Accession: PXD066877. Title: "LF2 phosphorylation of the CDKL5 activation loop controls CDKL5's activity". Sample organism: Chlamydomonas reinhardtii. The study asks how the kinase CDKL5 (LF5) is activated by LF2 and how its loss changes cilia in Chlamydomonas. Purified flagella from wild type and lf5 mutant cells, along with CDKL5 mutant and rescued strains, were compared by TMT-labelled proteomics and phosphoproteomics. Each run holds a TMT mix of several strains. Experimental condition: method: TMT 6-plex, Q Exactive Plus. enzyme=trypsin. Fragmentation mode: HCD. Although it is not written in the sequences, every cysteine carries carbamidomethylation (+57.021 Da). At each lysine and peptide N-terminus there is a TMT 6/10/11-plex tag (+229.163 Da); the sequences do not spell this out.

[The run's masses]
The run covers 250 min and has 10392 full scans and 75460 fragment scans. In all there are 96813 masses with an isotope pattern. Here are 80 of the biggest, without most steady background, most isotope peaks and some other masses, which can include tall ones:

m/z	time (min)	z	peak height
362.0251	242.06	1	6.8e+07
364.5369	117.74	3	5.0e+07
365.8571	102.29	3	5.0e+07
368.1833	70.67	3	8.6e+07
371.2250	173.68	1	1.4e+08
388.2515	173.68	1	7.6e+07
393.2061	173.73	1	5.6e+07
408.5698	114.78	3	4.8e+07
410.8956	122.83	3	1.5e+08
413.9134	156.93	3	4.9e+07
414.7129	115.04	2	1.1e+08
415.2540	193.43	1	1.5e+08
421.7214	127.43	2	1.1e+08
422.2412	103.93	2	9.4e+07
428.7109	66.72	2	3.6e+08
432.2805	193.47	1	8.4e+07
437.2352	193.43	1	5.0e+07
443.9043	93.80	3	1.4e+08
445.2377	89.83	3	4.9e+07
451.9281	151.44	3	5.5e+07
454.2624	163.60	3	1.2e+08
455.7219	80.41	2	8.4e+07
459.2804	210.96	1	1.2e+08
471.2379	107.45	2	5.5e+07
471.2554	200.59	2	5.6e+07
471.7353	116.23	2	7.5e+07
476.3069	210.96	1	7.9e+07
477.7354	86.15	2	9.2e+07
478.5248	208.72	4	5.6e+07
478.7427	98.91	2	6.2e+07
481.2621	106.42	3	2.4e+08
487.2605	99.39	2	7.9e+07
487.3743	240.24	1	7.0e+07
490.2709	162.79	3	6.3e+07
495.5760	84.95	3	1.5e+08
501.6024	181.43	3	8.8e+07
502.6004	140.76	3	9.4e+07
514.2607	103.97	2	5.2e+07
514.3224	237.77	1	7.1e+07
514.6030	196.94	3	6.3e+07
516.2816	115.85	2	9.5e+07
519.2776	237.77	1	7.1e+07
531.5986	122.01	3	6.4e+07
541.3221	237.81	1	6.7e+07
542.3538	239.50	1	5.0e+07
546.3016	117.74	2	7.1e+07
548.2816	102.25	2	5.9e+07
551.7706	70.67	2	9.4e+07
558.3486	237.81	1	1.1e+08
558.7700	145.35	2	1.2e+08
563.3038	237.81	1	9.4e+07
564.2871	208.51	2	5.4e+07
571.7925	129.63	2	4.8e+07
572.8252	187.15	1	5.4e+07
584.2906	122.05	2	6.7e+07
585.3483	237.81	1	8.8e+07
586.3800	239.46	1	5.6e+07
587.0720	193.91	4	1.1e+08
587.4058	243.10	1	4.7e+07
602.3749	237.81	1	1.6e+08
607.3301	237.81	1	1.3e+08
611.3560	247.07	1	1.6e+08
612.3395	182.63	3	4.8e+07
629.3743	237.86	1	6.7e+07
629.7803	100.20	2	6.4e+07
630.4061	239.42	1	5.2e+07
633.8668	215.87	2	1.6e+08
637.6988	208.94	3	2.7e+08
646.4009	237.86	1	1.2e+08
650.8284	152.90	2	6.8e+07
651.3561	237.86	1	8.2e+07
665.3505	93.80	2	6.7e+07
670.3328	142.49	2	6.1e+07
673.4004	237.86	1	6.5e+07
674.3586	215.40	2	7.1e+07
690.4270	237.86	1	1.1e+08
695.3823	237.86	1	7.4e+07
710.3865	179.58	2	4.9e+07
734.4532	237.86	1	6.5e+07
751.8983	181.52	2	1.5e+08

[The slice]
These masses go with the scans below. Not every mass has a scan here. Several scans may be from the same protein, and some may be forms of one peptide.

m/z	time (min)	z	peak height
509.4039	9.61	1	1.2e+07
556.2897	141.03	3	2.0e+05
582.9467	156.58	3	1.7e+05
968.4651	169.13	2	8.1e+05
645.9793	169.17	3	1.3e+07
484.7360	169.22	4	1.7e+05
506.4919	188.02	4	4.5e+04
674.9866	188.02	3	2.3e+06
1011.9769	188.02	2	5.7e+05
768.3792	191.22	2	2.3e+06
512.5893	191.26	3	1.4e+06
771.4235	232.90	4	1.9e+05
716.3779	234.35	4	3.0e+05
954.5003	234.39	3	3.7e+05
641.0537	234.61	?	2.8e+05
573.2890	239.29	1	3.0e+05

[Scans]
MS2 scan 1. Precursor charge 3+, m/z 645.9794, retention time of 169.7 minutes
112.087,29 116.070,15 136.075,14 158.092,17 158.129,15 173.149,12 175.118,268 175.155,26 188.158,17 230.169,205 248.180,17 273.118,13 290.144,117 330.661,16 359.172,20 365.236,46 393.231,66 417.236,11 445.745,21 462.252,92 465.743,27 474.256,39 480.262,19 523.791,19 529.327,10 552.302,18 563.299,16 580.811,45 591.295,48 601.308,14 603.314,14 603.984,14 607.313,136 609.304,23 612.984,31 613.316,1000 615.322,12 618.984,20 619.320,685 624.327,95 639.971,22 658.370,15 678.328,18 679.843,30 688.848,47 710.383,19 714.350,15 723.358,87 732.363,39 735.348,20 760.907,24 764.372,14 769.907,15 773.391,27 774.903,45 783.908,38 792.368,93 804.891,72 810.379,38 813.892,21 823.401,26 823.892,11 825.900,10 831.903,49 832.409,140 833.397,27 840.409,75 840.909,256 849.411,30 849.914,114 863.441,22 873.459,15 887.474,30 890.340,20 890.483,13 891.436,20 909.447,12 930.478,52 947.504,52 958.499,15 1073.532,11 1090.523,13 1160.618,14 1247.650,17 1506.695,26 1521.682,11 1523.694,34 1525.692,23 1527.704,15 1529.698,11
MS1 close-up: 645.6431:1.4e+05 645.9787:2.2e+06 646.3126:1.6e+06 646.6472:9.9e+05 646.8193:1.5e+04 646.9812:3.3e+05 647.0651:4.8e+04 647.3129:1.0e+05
Peak assignments: 112.087: immonium R-NH3 | 136.075: immonium Y | 158.092: y1-NH3 | 175.118: y1 | 230.169: whole tag | 273.118: y2-NH3 | 290.144: y2 | 365.236: a1 | 393.231: b1 | 417.236: y5 2+ | 445.745: y6 2+ | 462.252: b2-H2O | 465.743: y7-NH3 2+ | 474.256: y7 2+ | 480.262: b2 | 523.791: y8 2+ | 529.327: int GGGK | 552.302: y9 2+ | 580.811: y10 2+ | 591.295: b3-H2O | 609.304: b3 | 613.316: prec-H3PO4 3+ | 615.322: y11-H3PO4 2+ | 639.971: prec-H2O 3+ | 678.328: b4-H3PO4 | 679.843: y12-H3PO4 2+ | 710.383: b11-H3PO4 2+ | 723.358: y13-H3PO4 2+ | 735.348: b5-H3PO4 | 774.903: b12-H3PO4 2+ | 792.368: b6-H3PO4 | 823.892: b12 2+ | 832.409: b13-H3PO4 2+ | 873.459: y6-NH3 | 890.340: b6 | 890.483: y6 | 891.436: b7-H3PO4 | 930.478: y7-NH3 | 947.504: y7 | 1160.618: y10
Ranked matches:
* YSES(+79.97)GGVGGGKEDR (fairly high)
* YS(+79.97)ESGGVGGGKEDR (very low)

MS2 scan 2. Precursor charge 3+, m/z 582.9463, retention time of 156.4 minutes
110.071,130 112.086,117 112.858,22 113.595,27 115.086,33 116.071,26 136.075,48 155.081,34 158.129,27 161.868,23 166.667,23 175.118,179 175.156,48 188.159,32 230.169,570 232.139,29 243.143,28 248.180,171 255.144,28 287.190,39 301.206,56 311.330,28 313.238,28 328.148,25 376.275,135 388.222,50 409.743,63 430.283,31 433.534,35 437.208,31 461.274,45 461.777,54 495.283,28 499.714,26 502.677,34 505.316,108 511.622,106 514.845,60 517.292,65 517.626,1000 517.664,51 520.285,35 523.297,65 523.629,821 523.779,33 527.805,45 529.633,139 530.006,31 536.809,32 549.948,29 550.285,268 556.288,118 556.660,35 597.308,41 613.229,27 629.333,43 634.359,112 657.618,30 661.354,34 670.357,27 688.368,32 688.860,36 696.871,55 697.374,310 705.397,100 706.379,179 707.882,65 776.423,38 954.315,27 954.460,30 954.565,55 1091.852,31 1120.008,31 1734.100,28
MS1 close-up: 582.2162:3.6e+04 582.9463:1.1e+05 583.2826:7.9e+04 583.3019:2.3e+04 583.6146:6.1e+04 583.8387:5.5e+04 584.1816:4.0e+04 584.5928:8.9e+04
Peak assignments: 112.086: immonium R-NH3 | 230.169: whole tag | 287.190: b1 | 376.275: y1 | 437.208: b6-H3PO4 2+ | 505.316: y2 | 520.285: y8-H3PO4 2+ | 550.285: prec-H3PO4 3+ | 634.359: y3 | 688.368: y4-NH3 | 705.397: y4
Ranked matches:
* GS(+79.97)RPPS(+79.97)AAEEK (fairly high)

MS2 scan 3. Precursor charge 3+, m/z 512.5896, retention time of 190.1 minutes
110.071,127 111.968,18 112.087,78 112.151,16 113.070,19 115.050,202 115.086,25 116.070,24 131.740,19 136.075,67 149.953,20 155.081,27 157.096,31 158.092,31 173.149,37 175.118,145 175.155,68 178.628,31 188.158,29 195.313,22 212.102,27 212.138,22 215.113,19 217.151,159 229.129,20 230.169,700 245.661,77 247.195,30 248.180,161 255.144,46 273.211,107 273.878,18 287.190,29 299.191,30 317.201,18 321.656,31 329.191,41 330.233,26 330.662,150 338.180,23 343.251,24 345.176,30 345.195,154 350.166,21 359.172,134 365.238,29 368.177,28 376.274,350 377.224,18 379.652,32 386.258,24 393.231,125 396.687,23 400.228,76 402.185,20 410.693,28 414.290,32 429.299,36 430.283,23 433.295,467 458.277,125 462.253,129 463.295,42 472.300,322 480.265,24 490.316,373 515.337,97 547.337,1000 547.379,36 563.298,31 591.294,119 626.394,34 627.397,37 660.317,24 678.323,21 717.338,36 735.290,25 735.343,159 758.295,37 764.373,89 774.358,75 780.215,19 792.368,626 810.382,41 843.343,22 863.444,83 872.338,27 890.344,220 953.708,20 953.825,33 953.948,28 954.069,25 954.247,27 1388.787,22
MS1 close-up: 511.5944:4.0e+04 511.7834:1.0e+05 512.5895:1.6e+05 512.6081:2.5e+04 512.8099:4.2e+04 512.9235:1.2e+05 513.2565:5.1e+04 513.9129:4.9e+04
Against scan 1, the neutral mass is about 400.17 Da lighter. The peaks in common include scan 1's b1, b2 and b6. Shifted by that mass, divided by the ion's charge: that scan's y5 2+ to 217.151 (y2 2+ here), y6 to 490.316 (y3 here), y6 2+ to 245.661 (y3 2+ here), y7 to 547.337 (y4 here).
Peak assignments: 115.050: int GG | 136.075: immonium Y | 157.096: int GV | 217.151: y2 2+ | 230.169: whole tag | 245.661: y3 2+ | 365.238: a1 | 376.274: y1 | 393.231: b1 | 433.295: y2 | 462.253: b2-H2O | 480.265: b2 | 490.316: y3 | 547.337: y4 | 591.294: b3-H2O | 678.323: b4-H3PO4 | 735.343: b5-H3PO4 | 758.295: b4-H2O | 792.368: b6-H3PO4 | 872.338: b6-H2O | 890.344: b6
Ranked matches:
* YSES(+79.97)GGVGGGK (low)
* YS(+79.97)ESGGVGGGK (low)

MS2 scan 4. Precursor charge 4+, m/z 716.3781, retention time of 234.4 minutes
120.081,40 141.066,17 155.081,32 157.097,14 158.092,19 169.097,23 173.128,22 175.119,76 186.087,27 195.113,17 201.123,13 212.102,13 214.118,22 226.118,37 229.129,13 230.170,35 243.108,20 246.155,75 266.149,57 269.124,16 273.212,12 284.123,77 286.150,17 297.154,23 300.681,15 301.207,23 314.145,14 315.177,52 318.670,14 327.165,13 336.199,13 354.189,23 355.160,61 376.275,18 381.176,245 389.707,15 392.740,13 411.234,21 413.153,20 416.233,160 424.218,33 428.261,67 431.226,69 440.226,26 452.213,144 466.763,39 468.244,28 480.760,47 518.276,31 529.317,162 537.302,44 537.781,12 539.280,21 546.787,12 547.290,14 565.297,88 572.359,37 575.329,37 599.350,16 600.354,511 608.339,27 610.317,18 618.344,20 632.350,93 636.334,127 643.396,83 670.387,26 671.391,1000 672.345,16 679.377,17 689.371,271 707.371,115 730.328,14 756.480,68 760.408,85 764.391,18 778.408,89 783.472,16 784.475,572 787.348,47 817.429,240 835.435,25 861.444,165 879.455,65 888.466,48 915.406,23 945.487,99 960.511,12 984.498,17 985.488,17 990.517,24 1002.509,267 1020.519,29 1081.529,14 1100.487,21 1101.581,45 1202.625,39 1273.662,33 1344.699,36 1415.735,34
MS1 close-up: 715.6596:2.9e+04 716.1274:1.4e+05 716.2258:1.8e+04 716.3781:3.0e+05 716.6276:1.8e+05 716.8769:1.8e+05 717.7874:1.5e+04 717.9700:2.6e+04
Peak assignments: 120.081: immonium F | 157.097: int VG | 158.092: y1-NH3 | 169.097: int PA | 173.128: int TV-CO | 175.119: y1 | 186.087: int GGA | 195.113: int PP | 201.123: int TV | 214.118: int AAA | 229.129: y2-NH3 | 230.170: whole tag | 243.108: int GGAG | 246.155: y2 | 266.149: int PPA | 273.212: a1 | 284.123: int PAD | 301.207: b1 | 315.177: y3-H3PO4 | 355.160: int PADA | 381.176: int PPAD | 413.153: y3 | 416.233: b2 | 428.261: y4-H3PO4 | 452.213: int PPADA | 468.244: int PADAL | 529.317: b3 | 539.280: int PADALA | 565.297: int PPADAL | 572.359: a4 | 575.329: y5-H3PO4 | 600.354: b4 | 632.350: y6-H3PO4 | 643.396: a5 | 671.391: b5 | 689.371: y7-H3PO4 | 730.328: y6 | 756.480: a6 | 760.408: y8-H3PO4 | 784.475: b6 | 787.348: y7 | 817.429: y9-H3PO4 | 888.466: y10-H3PO4 | 915.406: y9 | 945.487: y11-H3PO4 | 990.517: y23-H3PO4 2+ | 1002.509: y12-H3PO4 | 1100.487: y12 | 1101.581: y13-H3PO4 | 1202.625: y14-H3PO4 | 1273.662: y15-H3PO4 | 1344.699: y16-H3PO4 | 1415.735: y17-H3PO4
Ranked matches:
* ADLAALPPADALAAATVGGAGAGGFLS(+79.97)AR via the M+1 peak (high)

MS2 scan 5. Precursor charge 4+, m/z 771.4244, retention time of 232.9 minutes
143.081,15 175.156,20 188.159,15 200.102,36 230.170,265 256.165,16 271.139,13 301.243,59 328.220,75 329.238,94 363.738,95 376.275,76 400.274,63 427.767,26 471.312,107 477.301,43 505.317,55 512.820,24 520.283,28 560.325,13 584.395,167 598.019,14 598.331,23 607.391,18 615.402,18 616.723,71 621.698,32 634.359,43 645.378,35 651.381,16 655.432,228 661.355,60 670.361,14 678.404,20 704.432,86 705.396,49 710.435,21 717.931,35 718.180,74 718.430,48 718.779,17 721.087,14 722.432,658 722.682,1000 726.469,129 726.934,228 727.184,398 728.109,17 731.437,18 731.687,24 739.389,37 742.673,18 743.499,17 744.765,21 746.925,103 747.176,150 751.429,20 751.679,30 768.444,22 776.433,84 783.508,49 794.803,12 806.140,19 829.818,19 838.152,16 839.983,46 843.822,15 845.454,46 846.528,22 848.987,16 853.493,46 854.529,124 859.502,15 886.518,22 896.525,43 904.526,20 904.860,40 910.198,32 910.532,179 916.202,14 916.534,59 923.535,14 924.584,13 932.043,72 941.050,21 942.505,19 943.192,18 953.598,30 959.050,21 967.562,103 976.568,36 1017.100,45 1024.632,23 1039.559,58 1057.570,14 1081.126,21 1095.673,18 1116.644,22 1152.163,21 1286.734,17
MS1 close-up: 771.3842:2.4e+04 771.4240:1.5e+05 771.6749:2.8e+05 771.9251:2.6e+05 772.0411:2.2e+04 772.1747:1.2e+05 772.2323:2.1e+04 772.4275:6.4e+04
Relative to scan 2, this peptide measures about 1335.85 Da heavier. The peaks in common include that scan's y1, y2, y3 and y4.
Peak assignments: 230.170: whole tag | 256.165: int AAL | 271.139: int AAQ | 301.243: a1 | 329.238: b1 | 376.275: y1 | 400.274: b2 | 471.312: b3 | 505.317: y2 | 520.283: y8-H3PO4 2+ | 584.395: b4 | 598.331: y9-H3PO4 2+ | 634.359: y3 | 655.432: b5 | 705.396: y4 | 726.469: b6 | 746.925: prec-H3PO4 4+ | 747.176: prec-H3PO4 4+ 13C | 776.433: y5 | 783.508: b12 2+ | 845.454: y6-H3PO4 | 846.528: b14-H3PO4 2+ | 854.529: b7 | 886.518: b14-H2O 2+ | 924.584: b15-H3PO4 2+ | 942.505: y7-H3PO4 | 953.598: b8 | 1024.632: b9 | 1039.559: y8-H3PO4 | 1095.673: b10
Ranked matches:
* VAALAAQVAALKGS(+79.97)RPPS(+79.97)AAEEK (high)

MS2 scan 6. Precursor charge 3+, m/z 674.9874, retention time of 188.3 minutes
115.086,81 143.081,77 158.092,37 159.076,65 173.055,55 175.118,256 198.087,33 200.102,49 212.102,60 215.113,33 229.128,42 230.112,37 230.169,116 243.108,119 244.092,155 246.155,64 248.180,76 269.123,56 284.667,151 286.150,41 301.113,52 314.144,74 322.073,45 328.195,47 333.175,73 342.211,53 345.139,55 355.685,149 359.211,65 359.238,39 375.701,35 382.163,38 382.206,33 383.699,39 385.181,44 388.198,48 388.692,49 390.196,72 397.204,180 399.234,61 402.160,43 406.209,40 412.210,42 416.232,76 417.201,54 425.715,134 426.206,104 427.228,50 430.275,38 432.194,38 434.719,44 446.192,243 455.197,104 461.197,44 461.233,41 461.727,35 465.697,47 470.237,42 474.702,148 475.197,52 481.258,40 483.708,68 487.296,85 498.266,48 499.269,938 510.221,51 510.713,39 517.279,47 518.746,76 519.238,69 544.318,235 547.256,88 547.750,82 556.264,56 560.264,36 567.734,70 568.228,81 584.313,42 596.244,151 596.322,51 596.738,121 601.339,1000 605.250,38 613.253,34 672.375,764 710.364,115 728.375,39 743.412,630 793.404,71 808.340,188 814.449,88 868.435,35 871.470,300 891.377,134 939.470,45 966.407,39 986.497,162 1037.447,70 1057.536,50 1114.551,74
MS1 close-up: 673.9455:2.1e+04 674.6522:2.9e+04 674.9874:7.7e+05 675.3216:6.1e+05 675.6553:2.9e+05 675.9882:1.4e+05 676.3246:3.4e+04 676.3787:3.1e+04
Peak assignments: 115.086: int AA-CO | 143.081: int AA | 158.092: y1-NH3 | 159.076: int TG | 173.055: int DG | 175.118: y1 | 200.102: int GAA | 212.102: int PN | 229.128: y2-NH3 | 230.112: int TGA | 230.169: whole tag | 243.108: int AGGG | 244.092: int GAD | 246.155: y2 | 301.113: int GADG | 342.211: y3-NH3 | 345.139: int TGAD | 359.211: b1 | 359.238: y3 | 416.232: b2 | 430.275: y4 | 487.296: y5 | 499.269: b3-H3PO4 | 544.318: y6 | 584.313: y7-NH3 | 596.322: b4-H3PO4 | 601.339: y7 | 672.375: y8 | 710.364: b5-H3PO4 | 743.412: y9 | 808.340: b5 | 814.449: y10 | 868.435: b7-H3PO4 | 871.470: y11 | 891.377: b6-H2O | 939.470: b8-H3PO4 | 966.407: b7 | 986.497: y12 | 1037.447: b8 | 1057.536: y13 | 1114.551: y14
Ranked matches:
* EGT(+79.97)PNTGADGAAAGGGALAR (high)

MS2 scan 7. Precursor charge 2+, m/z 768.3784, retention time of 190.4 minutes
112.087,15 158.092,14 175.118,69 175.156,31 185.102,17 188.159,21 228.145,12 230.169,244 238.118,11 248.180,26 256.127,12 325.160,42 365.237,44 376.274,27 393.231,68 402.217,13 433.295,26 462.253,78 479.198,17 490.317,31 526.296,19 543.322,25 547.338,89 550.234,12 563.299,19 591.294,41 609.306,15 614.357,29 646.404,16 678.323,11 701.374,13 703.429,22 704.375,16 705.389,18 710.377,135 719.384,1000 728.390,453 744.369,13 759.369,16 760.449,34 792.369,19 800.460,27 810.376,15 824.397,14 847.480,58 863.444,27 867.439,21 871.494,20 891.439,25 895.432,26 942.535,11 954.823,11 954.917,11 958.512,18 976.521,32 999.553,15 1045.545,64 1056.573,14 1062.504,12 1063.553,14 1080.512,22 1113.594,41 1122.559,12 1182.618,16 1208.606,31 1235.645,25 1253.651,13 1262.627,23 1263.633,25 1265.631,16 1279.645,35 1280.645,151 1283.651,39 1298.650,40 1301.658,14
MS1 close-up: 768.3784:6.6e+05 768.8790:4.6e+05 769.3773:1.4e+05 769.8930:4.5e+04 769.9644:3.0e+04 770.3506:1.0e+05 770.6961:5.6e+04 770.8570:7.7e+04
Against scan 1, the neutral mass is about 400.17 Da lighter. Recurring here: that scan's b1. Shifted by that mass: scan 1's y6 to 490.317 (y3 here), y7 to 547.338 (y4 here), y10 to 760.449 (y7 here).
Peak assignments: 230.169: whole tag | 365.237: a1 | 376.274: y1 | 393.231: b1 | 433.295: y2 | 462.253: b2-H3PO4 | 490.317: y3 | 547.338: y4 | 591.294: b3-H3PO4 | 646.404: y5 | 678.323: b4-H3PO4 | 703.429: y6 | 719.384: prec-H3PO4 2+ | 759.369: prec-H2O 2+ | 760.449: y7 | 792.369: b6-H3PO4 | 847.480: y8 | 891.439: b7-H3PO4 | 958.512: y9-H2O | 976.521: y9 | 1045.545: y10-H3PO4 | 1062.504: b10-H3PO4
Ranked matches:
* YS(+79.97)ESGGVGGGK (high)

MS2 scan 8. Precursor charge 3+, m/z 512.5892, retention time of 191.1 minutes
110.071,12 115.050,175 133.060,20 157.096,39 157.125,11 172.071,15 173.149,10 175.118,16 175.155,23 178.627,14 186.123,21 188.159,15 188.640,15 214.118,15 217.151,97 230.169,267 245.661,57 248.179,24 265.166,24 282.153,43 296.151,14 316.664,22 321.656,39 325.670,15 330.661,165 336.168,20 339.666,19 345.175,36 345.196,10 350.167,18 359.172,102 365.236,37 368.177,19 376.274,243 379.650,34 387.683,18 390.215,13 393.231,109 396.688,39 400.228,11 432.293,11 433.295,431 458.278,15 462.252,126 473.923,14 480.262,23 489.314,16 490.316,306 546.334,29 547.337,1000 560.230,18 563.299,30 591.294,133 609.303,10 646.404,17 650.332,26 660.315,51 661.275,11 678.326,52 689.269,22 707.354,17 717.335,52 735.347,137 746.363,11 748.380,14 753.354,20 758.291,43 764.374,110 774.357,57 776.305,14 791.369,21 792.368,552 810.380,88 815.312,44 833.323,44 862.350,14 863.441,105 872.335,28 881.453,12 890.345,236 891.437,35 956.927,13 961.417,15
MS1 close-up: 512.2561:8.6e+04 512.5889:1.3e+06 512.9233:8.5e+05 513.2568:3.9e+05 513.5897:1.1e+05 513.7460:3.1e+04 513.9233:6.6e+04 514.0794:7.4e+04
Same neutral mass as scan 7, in a different charge state. Recurring here: scan 7's b1, y1, y2, y3, y4 and y5.
Peak assignments: 115.050: int GG | 157.096: int GV | 172.071: int GGG | 188.640: y1 2+ | 214.118: int GGV | 217.151: y2 2+ | 230.169: whole tag | 245.661: y3 2+ | 365.236: a1 | 376.274: y1 | 393.231: b1 | 433.295: y2 | 462.252: b2-H3PO4 | 490.316: y3 | 547.337: y4 | 560.230: b2 | 591.294: b3-H3PO4 | 646.404: y5 | 661.275: a3 | 678.326: b4-H3PO4 | 689.269: b3 | 735.347: b5-H3PO4 | 758.291: b4-H2O | 776.305: b4 | 792.368: b6-H3PO4 | 815.312: b5-H2O | 833.323: b5 | 862.350: a6 | 872.335: b6-H2O | 890.345: b6 | 891.437: b7-H3PO4
Ranked matches:
* YS(+79.97)ESGGVGGGK (high)

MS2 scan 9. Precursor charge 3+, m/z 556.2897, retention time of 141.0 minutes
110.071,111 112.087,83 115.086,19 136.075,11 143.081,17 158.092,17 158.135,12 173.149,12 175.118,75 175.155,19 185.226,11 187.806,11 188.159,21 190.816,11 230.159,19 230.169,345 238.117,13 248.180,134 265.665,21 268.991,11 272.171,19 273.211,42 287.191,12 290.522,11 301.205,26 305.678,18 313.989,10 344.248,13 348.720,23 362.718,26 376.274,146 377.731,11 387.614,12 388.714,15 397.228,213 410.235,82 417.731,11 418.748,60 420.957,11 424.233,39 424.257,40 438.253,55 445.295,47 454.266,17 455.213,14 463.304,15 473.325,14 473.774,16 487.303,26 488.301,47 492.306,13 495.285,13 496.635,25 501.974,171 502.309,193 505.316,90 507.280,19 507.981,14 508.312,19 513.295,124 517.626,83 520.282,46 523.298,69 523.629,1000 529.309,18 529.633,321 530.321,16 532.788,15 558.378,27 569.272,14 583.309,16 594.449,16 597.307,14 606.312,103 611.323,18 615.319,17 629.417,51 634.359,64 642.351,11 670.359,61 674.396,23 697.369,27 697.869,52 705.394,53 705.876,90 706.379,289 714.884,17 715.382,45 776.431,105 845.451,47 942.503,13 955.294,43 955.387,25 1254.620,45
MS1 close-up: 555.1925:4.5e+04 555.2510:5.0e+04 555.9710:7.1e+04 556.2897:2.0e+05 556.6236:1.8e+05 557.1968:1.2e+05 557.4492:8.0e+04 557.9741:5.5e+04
Relative to scan 2, the neutral mass is about 79.97 Da lighter. Recurring here: scan 2's b1, y1, y2, y3 and y4.
Peak assignments: 112.087: immonium R-NH3 | 230.169: whole tag | 265.665: b3 2+ | 287.191: b1 | 305.678: b4-NH3 2+ | 362.718: b5 2+ | 376.274: y1 | 397.228: b6-H3PO4 2+ | 487.303: y2-H2O | 505.316: y2 | 513.295: b3-NH3 | 520.282: y8-H3PO4 2+ | 523.629: prec-H3PO4 3+ | 530.321: b3 | 532.788: b9-H3PO4 2+ | 569.272: y8 2+ | 597.307: b10-H3PO4 2+ | 634.359: y3 | 705.394: y4 | 776.431: y5 | 845.451: y6-H3PO4 | 942.503: y7-H3PO4
Ranked matches:
* GSRPPS(+79.97)AAEEK (high)

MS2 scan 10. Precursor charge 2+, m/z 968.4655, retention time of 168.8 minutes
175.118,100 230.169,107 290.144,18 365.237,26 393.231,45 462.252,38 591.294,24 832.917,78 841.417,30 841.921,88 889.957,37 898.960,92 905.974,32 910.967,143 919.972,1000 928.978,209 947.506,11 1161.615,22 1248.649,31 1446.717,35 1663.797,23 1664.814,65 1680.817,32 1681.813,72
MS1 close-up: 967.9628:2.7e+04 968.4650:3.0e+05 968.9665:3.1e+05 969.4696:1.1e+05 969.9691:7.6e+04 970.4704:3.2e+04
The same neutral mass as scan 1, in a different charge state. A modification may sit on another residue here, which would move the fragments between the two sites. Shared peaks include scan 1's b1, y1, y2 and y7.
Peak assignments: 175.118: y1 | 230.169: whole tag | 290.144: y2 | 365.237: a1 | 393.231: b1 | 462.252: b2-H3PO4 | 591.294: b3-H3PO4 | 947.506: y7
Ranked matches:
* YS(+79.97)ESGGVGGGKEDR (medium)
* YSES(+79.97)GGVGGGKEDR (very low)

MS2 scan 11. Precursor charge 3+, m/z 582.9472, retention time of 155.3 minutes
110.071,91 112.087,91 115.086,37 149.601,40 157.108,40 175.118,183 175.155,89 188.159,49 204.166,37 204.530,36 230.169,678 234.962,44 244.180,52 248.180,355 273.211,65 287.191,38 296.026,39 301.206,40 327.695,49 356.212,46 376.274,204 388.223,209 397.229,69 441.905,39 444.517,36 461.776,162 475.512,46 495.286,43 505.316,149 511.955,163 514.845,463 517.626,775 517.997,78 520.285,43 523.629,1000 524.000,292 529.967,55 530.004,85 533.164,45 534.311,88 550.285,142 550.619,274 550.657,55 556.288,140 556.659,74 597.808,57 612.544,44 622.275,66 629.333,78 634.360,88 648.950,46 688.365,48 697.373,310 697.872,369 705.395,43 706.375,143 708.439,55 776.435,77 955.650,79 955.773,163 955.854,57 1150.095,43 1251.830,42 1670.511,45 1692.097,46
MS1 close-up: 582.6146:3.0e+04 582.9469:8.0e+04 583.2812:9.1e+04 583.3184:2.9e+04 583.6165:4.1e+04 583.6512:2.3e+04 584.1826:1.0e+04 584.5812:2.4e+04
The same precursor as scan 2. Recurring here: that scan's b1, y1, y2, y3 and y4.
Peak assignments: 112.087: immonium R-NH3 | 230.169: whole tag | 287.191: b1 | 356.212: b2-H3PO4 | 376.274: y1 | 505.316: y2 | 520.285: y8-H3PO4 2+ | 550.285: prec-H3PO4 3+ | 550.619: prec-H3PO4 3+ 13C | 634.360: y3 | 688.365: y4-NH3 | 705.395: y4 | 776.435: y5
Ranked matches:
* GS(+79.97)RPPS(+79.97)AAEEK (fairly high)

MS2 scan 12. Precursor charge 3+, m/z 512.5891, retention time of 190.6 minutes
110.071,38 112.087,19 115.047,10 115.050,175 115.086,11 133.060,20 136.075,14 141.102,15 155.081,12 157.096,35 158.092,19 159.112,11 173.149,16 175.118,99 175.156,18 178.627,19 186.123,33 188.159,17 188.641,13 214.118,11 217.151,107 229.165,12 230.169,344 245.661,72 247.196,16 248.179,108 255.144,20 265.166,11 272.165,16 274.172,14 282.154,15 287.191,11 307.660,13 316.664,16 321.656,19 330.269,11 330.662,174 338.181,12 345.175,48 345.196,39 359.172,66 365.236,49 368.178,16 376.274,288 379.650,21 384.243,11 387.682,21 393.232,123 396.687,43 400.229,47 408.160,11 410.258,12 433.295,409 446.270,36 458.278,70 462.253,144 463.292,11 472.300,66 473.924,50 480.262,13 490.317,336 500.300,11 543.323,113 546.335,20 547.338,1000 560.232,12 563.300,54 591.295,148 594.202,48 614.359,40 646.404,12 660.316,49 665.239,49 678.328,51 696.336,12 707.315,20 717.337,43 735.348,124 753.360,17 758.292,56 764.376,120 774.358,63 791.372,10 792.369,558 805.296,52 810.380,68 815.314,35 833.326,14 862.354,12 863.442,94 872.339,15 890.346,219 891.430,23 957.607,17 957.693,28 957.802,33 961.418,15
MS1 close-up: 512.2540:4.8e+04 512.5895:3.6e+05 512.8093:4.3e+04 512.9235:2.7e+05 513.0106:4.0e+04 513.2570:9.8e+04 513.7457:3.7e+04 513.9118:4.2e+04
Same precursor as scan 8. Recurring here: scan 8's y1, y1 2+, y2, y2 2+, y3, y3 2+, y4 and y5.
Peak assignments: 115.050: int GG | 136.075: immonium Y | 157.096: int GV | 188.641: y1 2+ | 214.118: int GGV | 217.151: y2 2+ | 230.169: whole tag | 245.661: y3 2+ | 274.172: y4 2+ | 365.236: a1 | 376.274: y1 | 393.232: b1 | 433.295: y2 | 462.253: b2-H3PO4 | 490.317: y3 | 547.338: y4 | 560.232: b2 | 591.295: b3-H3PO4 | 646.404: y5 | 678.328: b4-H3PO4 | 735.348: b5-H3PO4 | 758.292: b4-H2O | 792.369: b6-H3PO4 | 815.314: b5-H2O | 833.326: b5 | 862.354: a6 | 872.339: b6-H2O | 890.346: b6 | 891.430: b7-H3PO4
Ranked matches:
* YS(+79.97)ESGGVGGGK (high)

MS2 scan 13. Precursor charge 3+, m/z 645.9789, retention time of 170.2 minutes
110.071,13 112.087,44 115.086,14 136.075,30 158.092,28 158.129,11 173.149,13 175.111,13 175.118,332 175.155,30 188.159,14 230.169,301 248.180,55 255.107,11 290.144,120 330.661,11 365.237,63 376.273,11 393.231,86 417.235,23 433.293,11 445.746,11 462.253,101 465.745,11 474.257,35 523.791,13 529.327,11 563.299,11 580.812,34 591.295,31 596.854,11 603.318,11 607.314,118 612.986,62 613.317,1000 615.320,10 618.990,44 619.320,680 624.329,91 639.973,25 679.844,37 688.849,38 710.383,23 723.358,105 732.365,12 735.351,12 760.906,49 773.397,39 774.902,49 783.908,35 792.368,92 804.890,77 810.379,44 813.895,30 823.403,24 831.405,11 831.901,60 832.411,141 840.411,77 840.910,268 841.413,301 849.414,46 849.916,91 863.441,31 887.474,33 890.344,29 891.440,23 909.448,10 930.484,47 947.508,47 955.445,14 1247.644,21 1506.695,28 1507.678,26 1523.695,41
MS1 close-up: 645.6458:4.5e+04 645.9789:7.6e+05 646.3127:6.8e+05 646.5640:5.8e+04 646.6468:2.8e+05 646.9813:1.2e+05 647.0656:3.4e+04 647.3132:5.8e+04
The same precursor as scan 1. A modification may sit on another residue here, which would move the fragments between the two sites. Recurring here: that scan's y1, y2, y5 2+, y6 2+, y7, y7 2+, y8 2+ and y10 2+.
Peak assignments: 112.087: immonium R-NH3 | 136.075: immonium Y | 158.092: y1-NH3 | 175.118: y1 | 230.169: whole tag | 290.144: y2 | 365.237: a1 | 393.231: b1 | 417.235: y5 2+ | 445.746: y6 2+ | 462.253: b2-H3PO4 | 465.745: y7-NH3 2+ | 474.257: y7 2+ | 523.791: y8 2+ | 529.327: int GGGK | 580.812: y10 2+ | 591.295: b3-H3PO4 | 613.317: prec-H3PO4 3+ | 615.320: y11-H2O 2+ | 624.329: y11 2+ | 639.973: prec-H2O 3+ | 679.844: y12-H2O 2+ | 688.849: y12 2+ | 710.383: b11-H3PO4 2+ | 723.358: y13-H3PO4 2+ | 735.351: b5-H3PO4 | 774.902: b12-H3PO4 2+ | 792.368: b6-H3PO4 | 832.411: b13-H3PO4 2+ | 890.344: b6 | 891.440: b7-H3PO4 | 930.484: y7-NH3 | 947.508: y7 | 1247.644: y11
Ranked matches:
* YS(+79.97)ESGGVGGGKEDR (fairly high)

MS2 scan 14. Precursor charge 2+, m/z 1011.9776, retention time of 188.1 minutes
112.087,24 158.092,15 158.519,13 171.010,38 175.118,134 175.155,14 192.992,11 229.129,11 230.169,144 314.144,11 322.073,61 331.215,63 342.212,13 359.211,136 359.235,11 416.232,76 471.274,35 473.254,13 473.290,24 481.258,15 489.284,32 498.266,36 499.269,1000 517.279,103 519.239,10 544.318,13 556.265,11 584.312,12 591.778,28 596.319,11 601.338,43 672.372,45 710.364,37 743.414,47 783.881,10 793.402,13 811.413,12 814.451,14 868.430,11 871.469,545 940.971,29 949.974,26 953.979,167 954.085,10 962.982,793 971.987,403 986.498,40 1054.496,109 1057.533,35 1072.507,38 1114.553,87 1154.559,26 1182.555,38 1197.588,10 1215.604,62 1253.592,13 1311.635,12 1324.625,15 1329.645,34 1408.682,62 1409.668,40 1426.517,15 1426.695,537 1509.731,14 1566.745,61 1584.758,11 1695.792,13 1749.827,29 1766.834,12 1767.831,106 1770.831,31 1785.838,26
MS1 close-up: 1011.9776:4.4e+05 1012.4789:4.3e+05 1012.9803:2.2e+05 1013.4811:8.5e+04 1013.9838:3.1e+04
The same neutral mass as scan 6, in a different charge state and at about the same time. The peaks in common include that scan's y7, y8, y9, y10, y11, y12, y13 and y14.
Peak assignments: 112.087: immonium R-NH3 | 158.092: y1-NH3 | 175.118: y1 | 229.129: y2-NH3 | 230.169: whole tag | 331.215: a1 | 342.212: y3-NH3 | 359.211: b1 | 359.235: y3 | 416.232: b2 | 499.269: b3-H3PO4 | 544.318: y6 | 584.312: y7-NH3 | 596.319: b4-H3PO4 | 601.338: y7 | 672.372: y8 | 710.364: b5-H3PO4 | 743.414: y9 | 783.881: y19-H3PO4 2+ | 811.413: b6-H3PO4 | 814.451: y10 | 868.430: b7-H3PO4 | 871.469: y11 | 962.982: prec-H3PO4 2+ | 986.498: y12 | 1054.496: b9-H3PO4 | 1057.533: y13 | 1114.553: y14 | 1182.555: b11-H3PO4 | 1197.588: y15-H2O | 1215.604: y15 | 1253.592: b12-H3PO4 | 1311.635: y16-H2O | 1324.625: b13-H3PO4 | 1329.645: y16 | 1408.682: y17-H2O | 1409.668: y17-NH3 | 1426.695: y17 | 1509.731: y18-H3PO4
Ranked matches:
* EGT(+79.97)PNTGADGAAAGGGALAR (high)

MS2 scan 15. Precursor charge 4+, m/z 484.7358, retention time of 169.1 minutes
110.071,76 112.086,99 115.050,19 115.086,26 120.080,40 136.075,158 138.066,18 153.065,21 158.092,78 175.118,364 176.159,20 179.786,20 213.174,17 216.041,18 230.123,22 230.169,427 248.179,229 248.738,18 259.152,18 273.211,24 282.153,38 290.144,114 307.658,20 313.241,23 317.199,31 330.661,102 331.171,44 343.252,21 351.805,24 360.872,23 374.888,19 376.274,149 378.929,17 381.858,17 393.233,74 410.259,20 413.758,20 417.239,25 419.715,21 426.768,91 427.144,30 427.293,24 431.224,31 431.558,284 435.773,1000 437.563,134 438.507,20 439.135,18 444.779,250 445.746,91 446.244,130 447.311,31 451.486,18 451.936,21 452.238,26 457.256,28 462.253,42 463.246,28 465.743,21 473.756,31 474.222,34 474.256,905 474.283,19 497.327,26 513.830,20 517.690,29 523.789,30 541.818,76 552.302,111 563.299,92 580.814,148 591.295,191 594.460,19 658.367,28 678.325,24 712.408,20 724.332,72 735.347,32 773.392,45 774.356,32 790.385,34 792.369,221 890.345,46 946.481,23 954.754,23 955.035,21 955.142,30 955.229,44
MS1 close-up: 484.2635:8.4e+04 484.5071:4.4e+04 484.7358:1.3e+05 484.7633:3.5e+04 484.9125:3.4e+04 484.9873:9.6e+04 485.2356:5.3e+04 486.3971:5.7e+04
Same neutral mass as scan 13, in a different charge state. Recurring here: scan 13's b6, y1, y2, y5 2+, y6 2+, y7 2+, y8 2+ and y10 2+.
Peak assignments: 112.086: immonium R-NH3 | 136.075: immonium Y | 158.092: y1-NH3 | 175.118: y1 | 230.169: whole tag | 290.144: y2 | 393.233: b1 | 417.239: y5 2+ | 445.746: y6 2+ | 462.253: b2-H3PO4 | 465.743: y7-NH3 2+ | 474.256: y7 2+ | 523.789: y8 2+ | 552.302: y9 2+ | 580.814: y10 2+ | 591.295: b3-H3PO4 | 678.325: b4-H3PO4 | 735.347: b5-H3PO4 | 792.369: b6-H3PO4 | 890.345: b6
Ranked matches:
* YS(+79.97)ESGGVGGGKEDR (fairly high)

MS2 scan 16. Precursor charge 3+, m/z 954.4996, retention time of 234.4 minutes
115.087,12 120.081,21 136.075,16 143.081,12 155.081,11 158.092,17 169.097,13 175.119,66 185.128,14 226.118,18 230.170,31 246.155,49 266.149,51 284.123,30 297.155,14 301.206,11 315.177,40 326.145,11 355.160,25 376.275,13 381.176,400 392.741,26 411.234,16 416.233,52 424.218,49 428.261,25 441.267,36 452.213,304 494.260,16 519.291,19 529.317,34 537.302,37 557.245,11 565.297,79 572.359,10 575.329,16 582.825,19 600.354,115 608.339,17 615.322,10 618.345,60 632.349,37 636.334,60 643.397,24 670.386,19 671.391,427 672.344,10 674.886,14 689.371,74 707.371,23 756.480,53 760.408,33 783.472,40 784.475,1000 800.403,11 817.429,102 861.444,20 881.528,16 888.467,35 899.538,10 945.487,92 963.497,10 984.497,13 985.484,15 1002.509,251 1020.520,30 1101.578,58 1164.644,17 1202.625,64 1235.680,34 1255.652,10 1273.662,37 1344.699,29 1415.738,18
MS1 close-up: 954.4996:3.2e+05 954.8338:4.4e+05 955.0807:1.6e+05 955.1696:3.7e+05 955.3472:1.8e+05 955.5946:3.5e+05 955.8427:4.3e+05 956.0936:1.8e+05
Peak assignments: 115.087: int AA-CO | 120.081: immonium F | 143.081: int AA | 158.092: y1-NH3 | 169.097: int PA | 175.119: y1 | 185.128: int LA | 230.170: whole tag | 246.155: y2 | 266.149: int PPA | 284.123: int PAD | 301.206: b1 | 315.177: y3-H3PO4 | 355.160: int PADA | 381.176: int PPAD | 416.233: b2 | 428.261: y4-H3PO4 | 452.213: int PPADA | 529.317: b3 | 565.297: int PPADAL | 572.359: a4 | 575.329: y5-H3PO4 | 600.354: b4 | 632.349: y6-H3PO4 | 643.397: a5 | 671.391: b5 | 689.371: y7-H3PO4 | 756.480: a6 | 760.408: y8-H3PO4 | 784.475: b6 | 817.429: y9-H3PO4 | 881.528: b7 | 888.467: y10-H3PO4 | 945.487: y11-H3PO4 | 1002.509: y12-H3PO4 | 1101.578: y13-H3PO4 | 1164.644: b10 | 1202.625: y14-H3PO4 | 1235.680: b11 | 1273.662: y15-H3PO4 | 1344.699: y16-H3PO4 | 1415.738: y17-H3PO4
Ranked matches:
* ADLAALPPADALAAATVGGAGAGGFLS(+79.97)AR (high)

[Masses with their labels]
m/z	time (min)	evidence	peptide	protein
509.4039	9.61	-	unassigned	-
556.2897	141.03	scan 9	GSRPPS(+79.97)AAEEK	Uncharacterized protein (A8IFZ1)
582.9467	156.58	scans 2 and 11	GS(+79.97)RPPS(+79.97)AAEEK	Uncharacterized protein (A8IFZ1)
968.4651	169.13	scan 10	YS(+79.97)ESGGVGGGKEDR (site uncertain)	Uncharacterized protein (A8IFZ1)
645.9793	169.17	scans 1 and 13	YS(+79.97)ESGGVGGGKEDR	Uncharacterized protein (A8IFZ1)
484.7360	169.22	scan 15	YS(+79.97)ESGGVGGGKEDR	Uncharacterized protein (A8IFZ1)
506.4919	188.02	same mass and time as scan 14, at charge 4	EGT(+79.97)PNTGADGAAAGGGALAR	Uncharacterized protein (A8IFZ1)
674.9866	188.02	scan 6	EGT(+79.97)PNTGADGAAAGGGALAR	Uncharacterized protein (A8IFZ1)
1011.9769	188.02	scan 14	EGT(+79.97)PNTGADGAAAGGGALAR	Uncharacterized protein (A8IFZ1)
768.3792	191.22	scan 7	YS(+79.97)ESGGVGGGK	Uncharacterized protein (A8IFZ1)
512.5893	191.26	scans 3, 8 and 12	YS(+79.97)ESGGVGGGK	Uncharacterized protein (A8IFZ1)
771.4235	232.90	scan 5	VAALAAQVAALKGS(+79.97)RPPS(+79.97)AAEEK	Uncharacterized protein (A8IFZ1)
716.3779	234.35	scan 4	ADLAALPPADALAAATVGGAGAGGFLS(+79.97)AR via the M+1 peak	Uncharacterized protein (A8IFZ1)
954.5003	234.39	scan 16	ADLAALPPADALAAATVGGAGAGGFLS(+79.97)AR	Uncharacterized protein (A8IFZ1)
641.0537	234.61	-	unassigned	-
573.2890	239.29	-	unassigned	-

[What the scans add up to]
- Scans 1, 2, 3, 4, 5, 6, 7, 8, 9, 10, 11, 12, 13, 14, 15 and 16: 6 peptides of Uncharacterized protein (CHLRE_03g161550v5, A8IFZ1). These scans cover residues 481-503, 733-781 and 827-840 of its 1122 residues.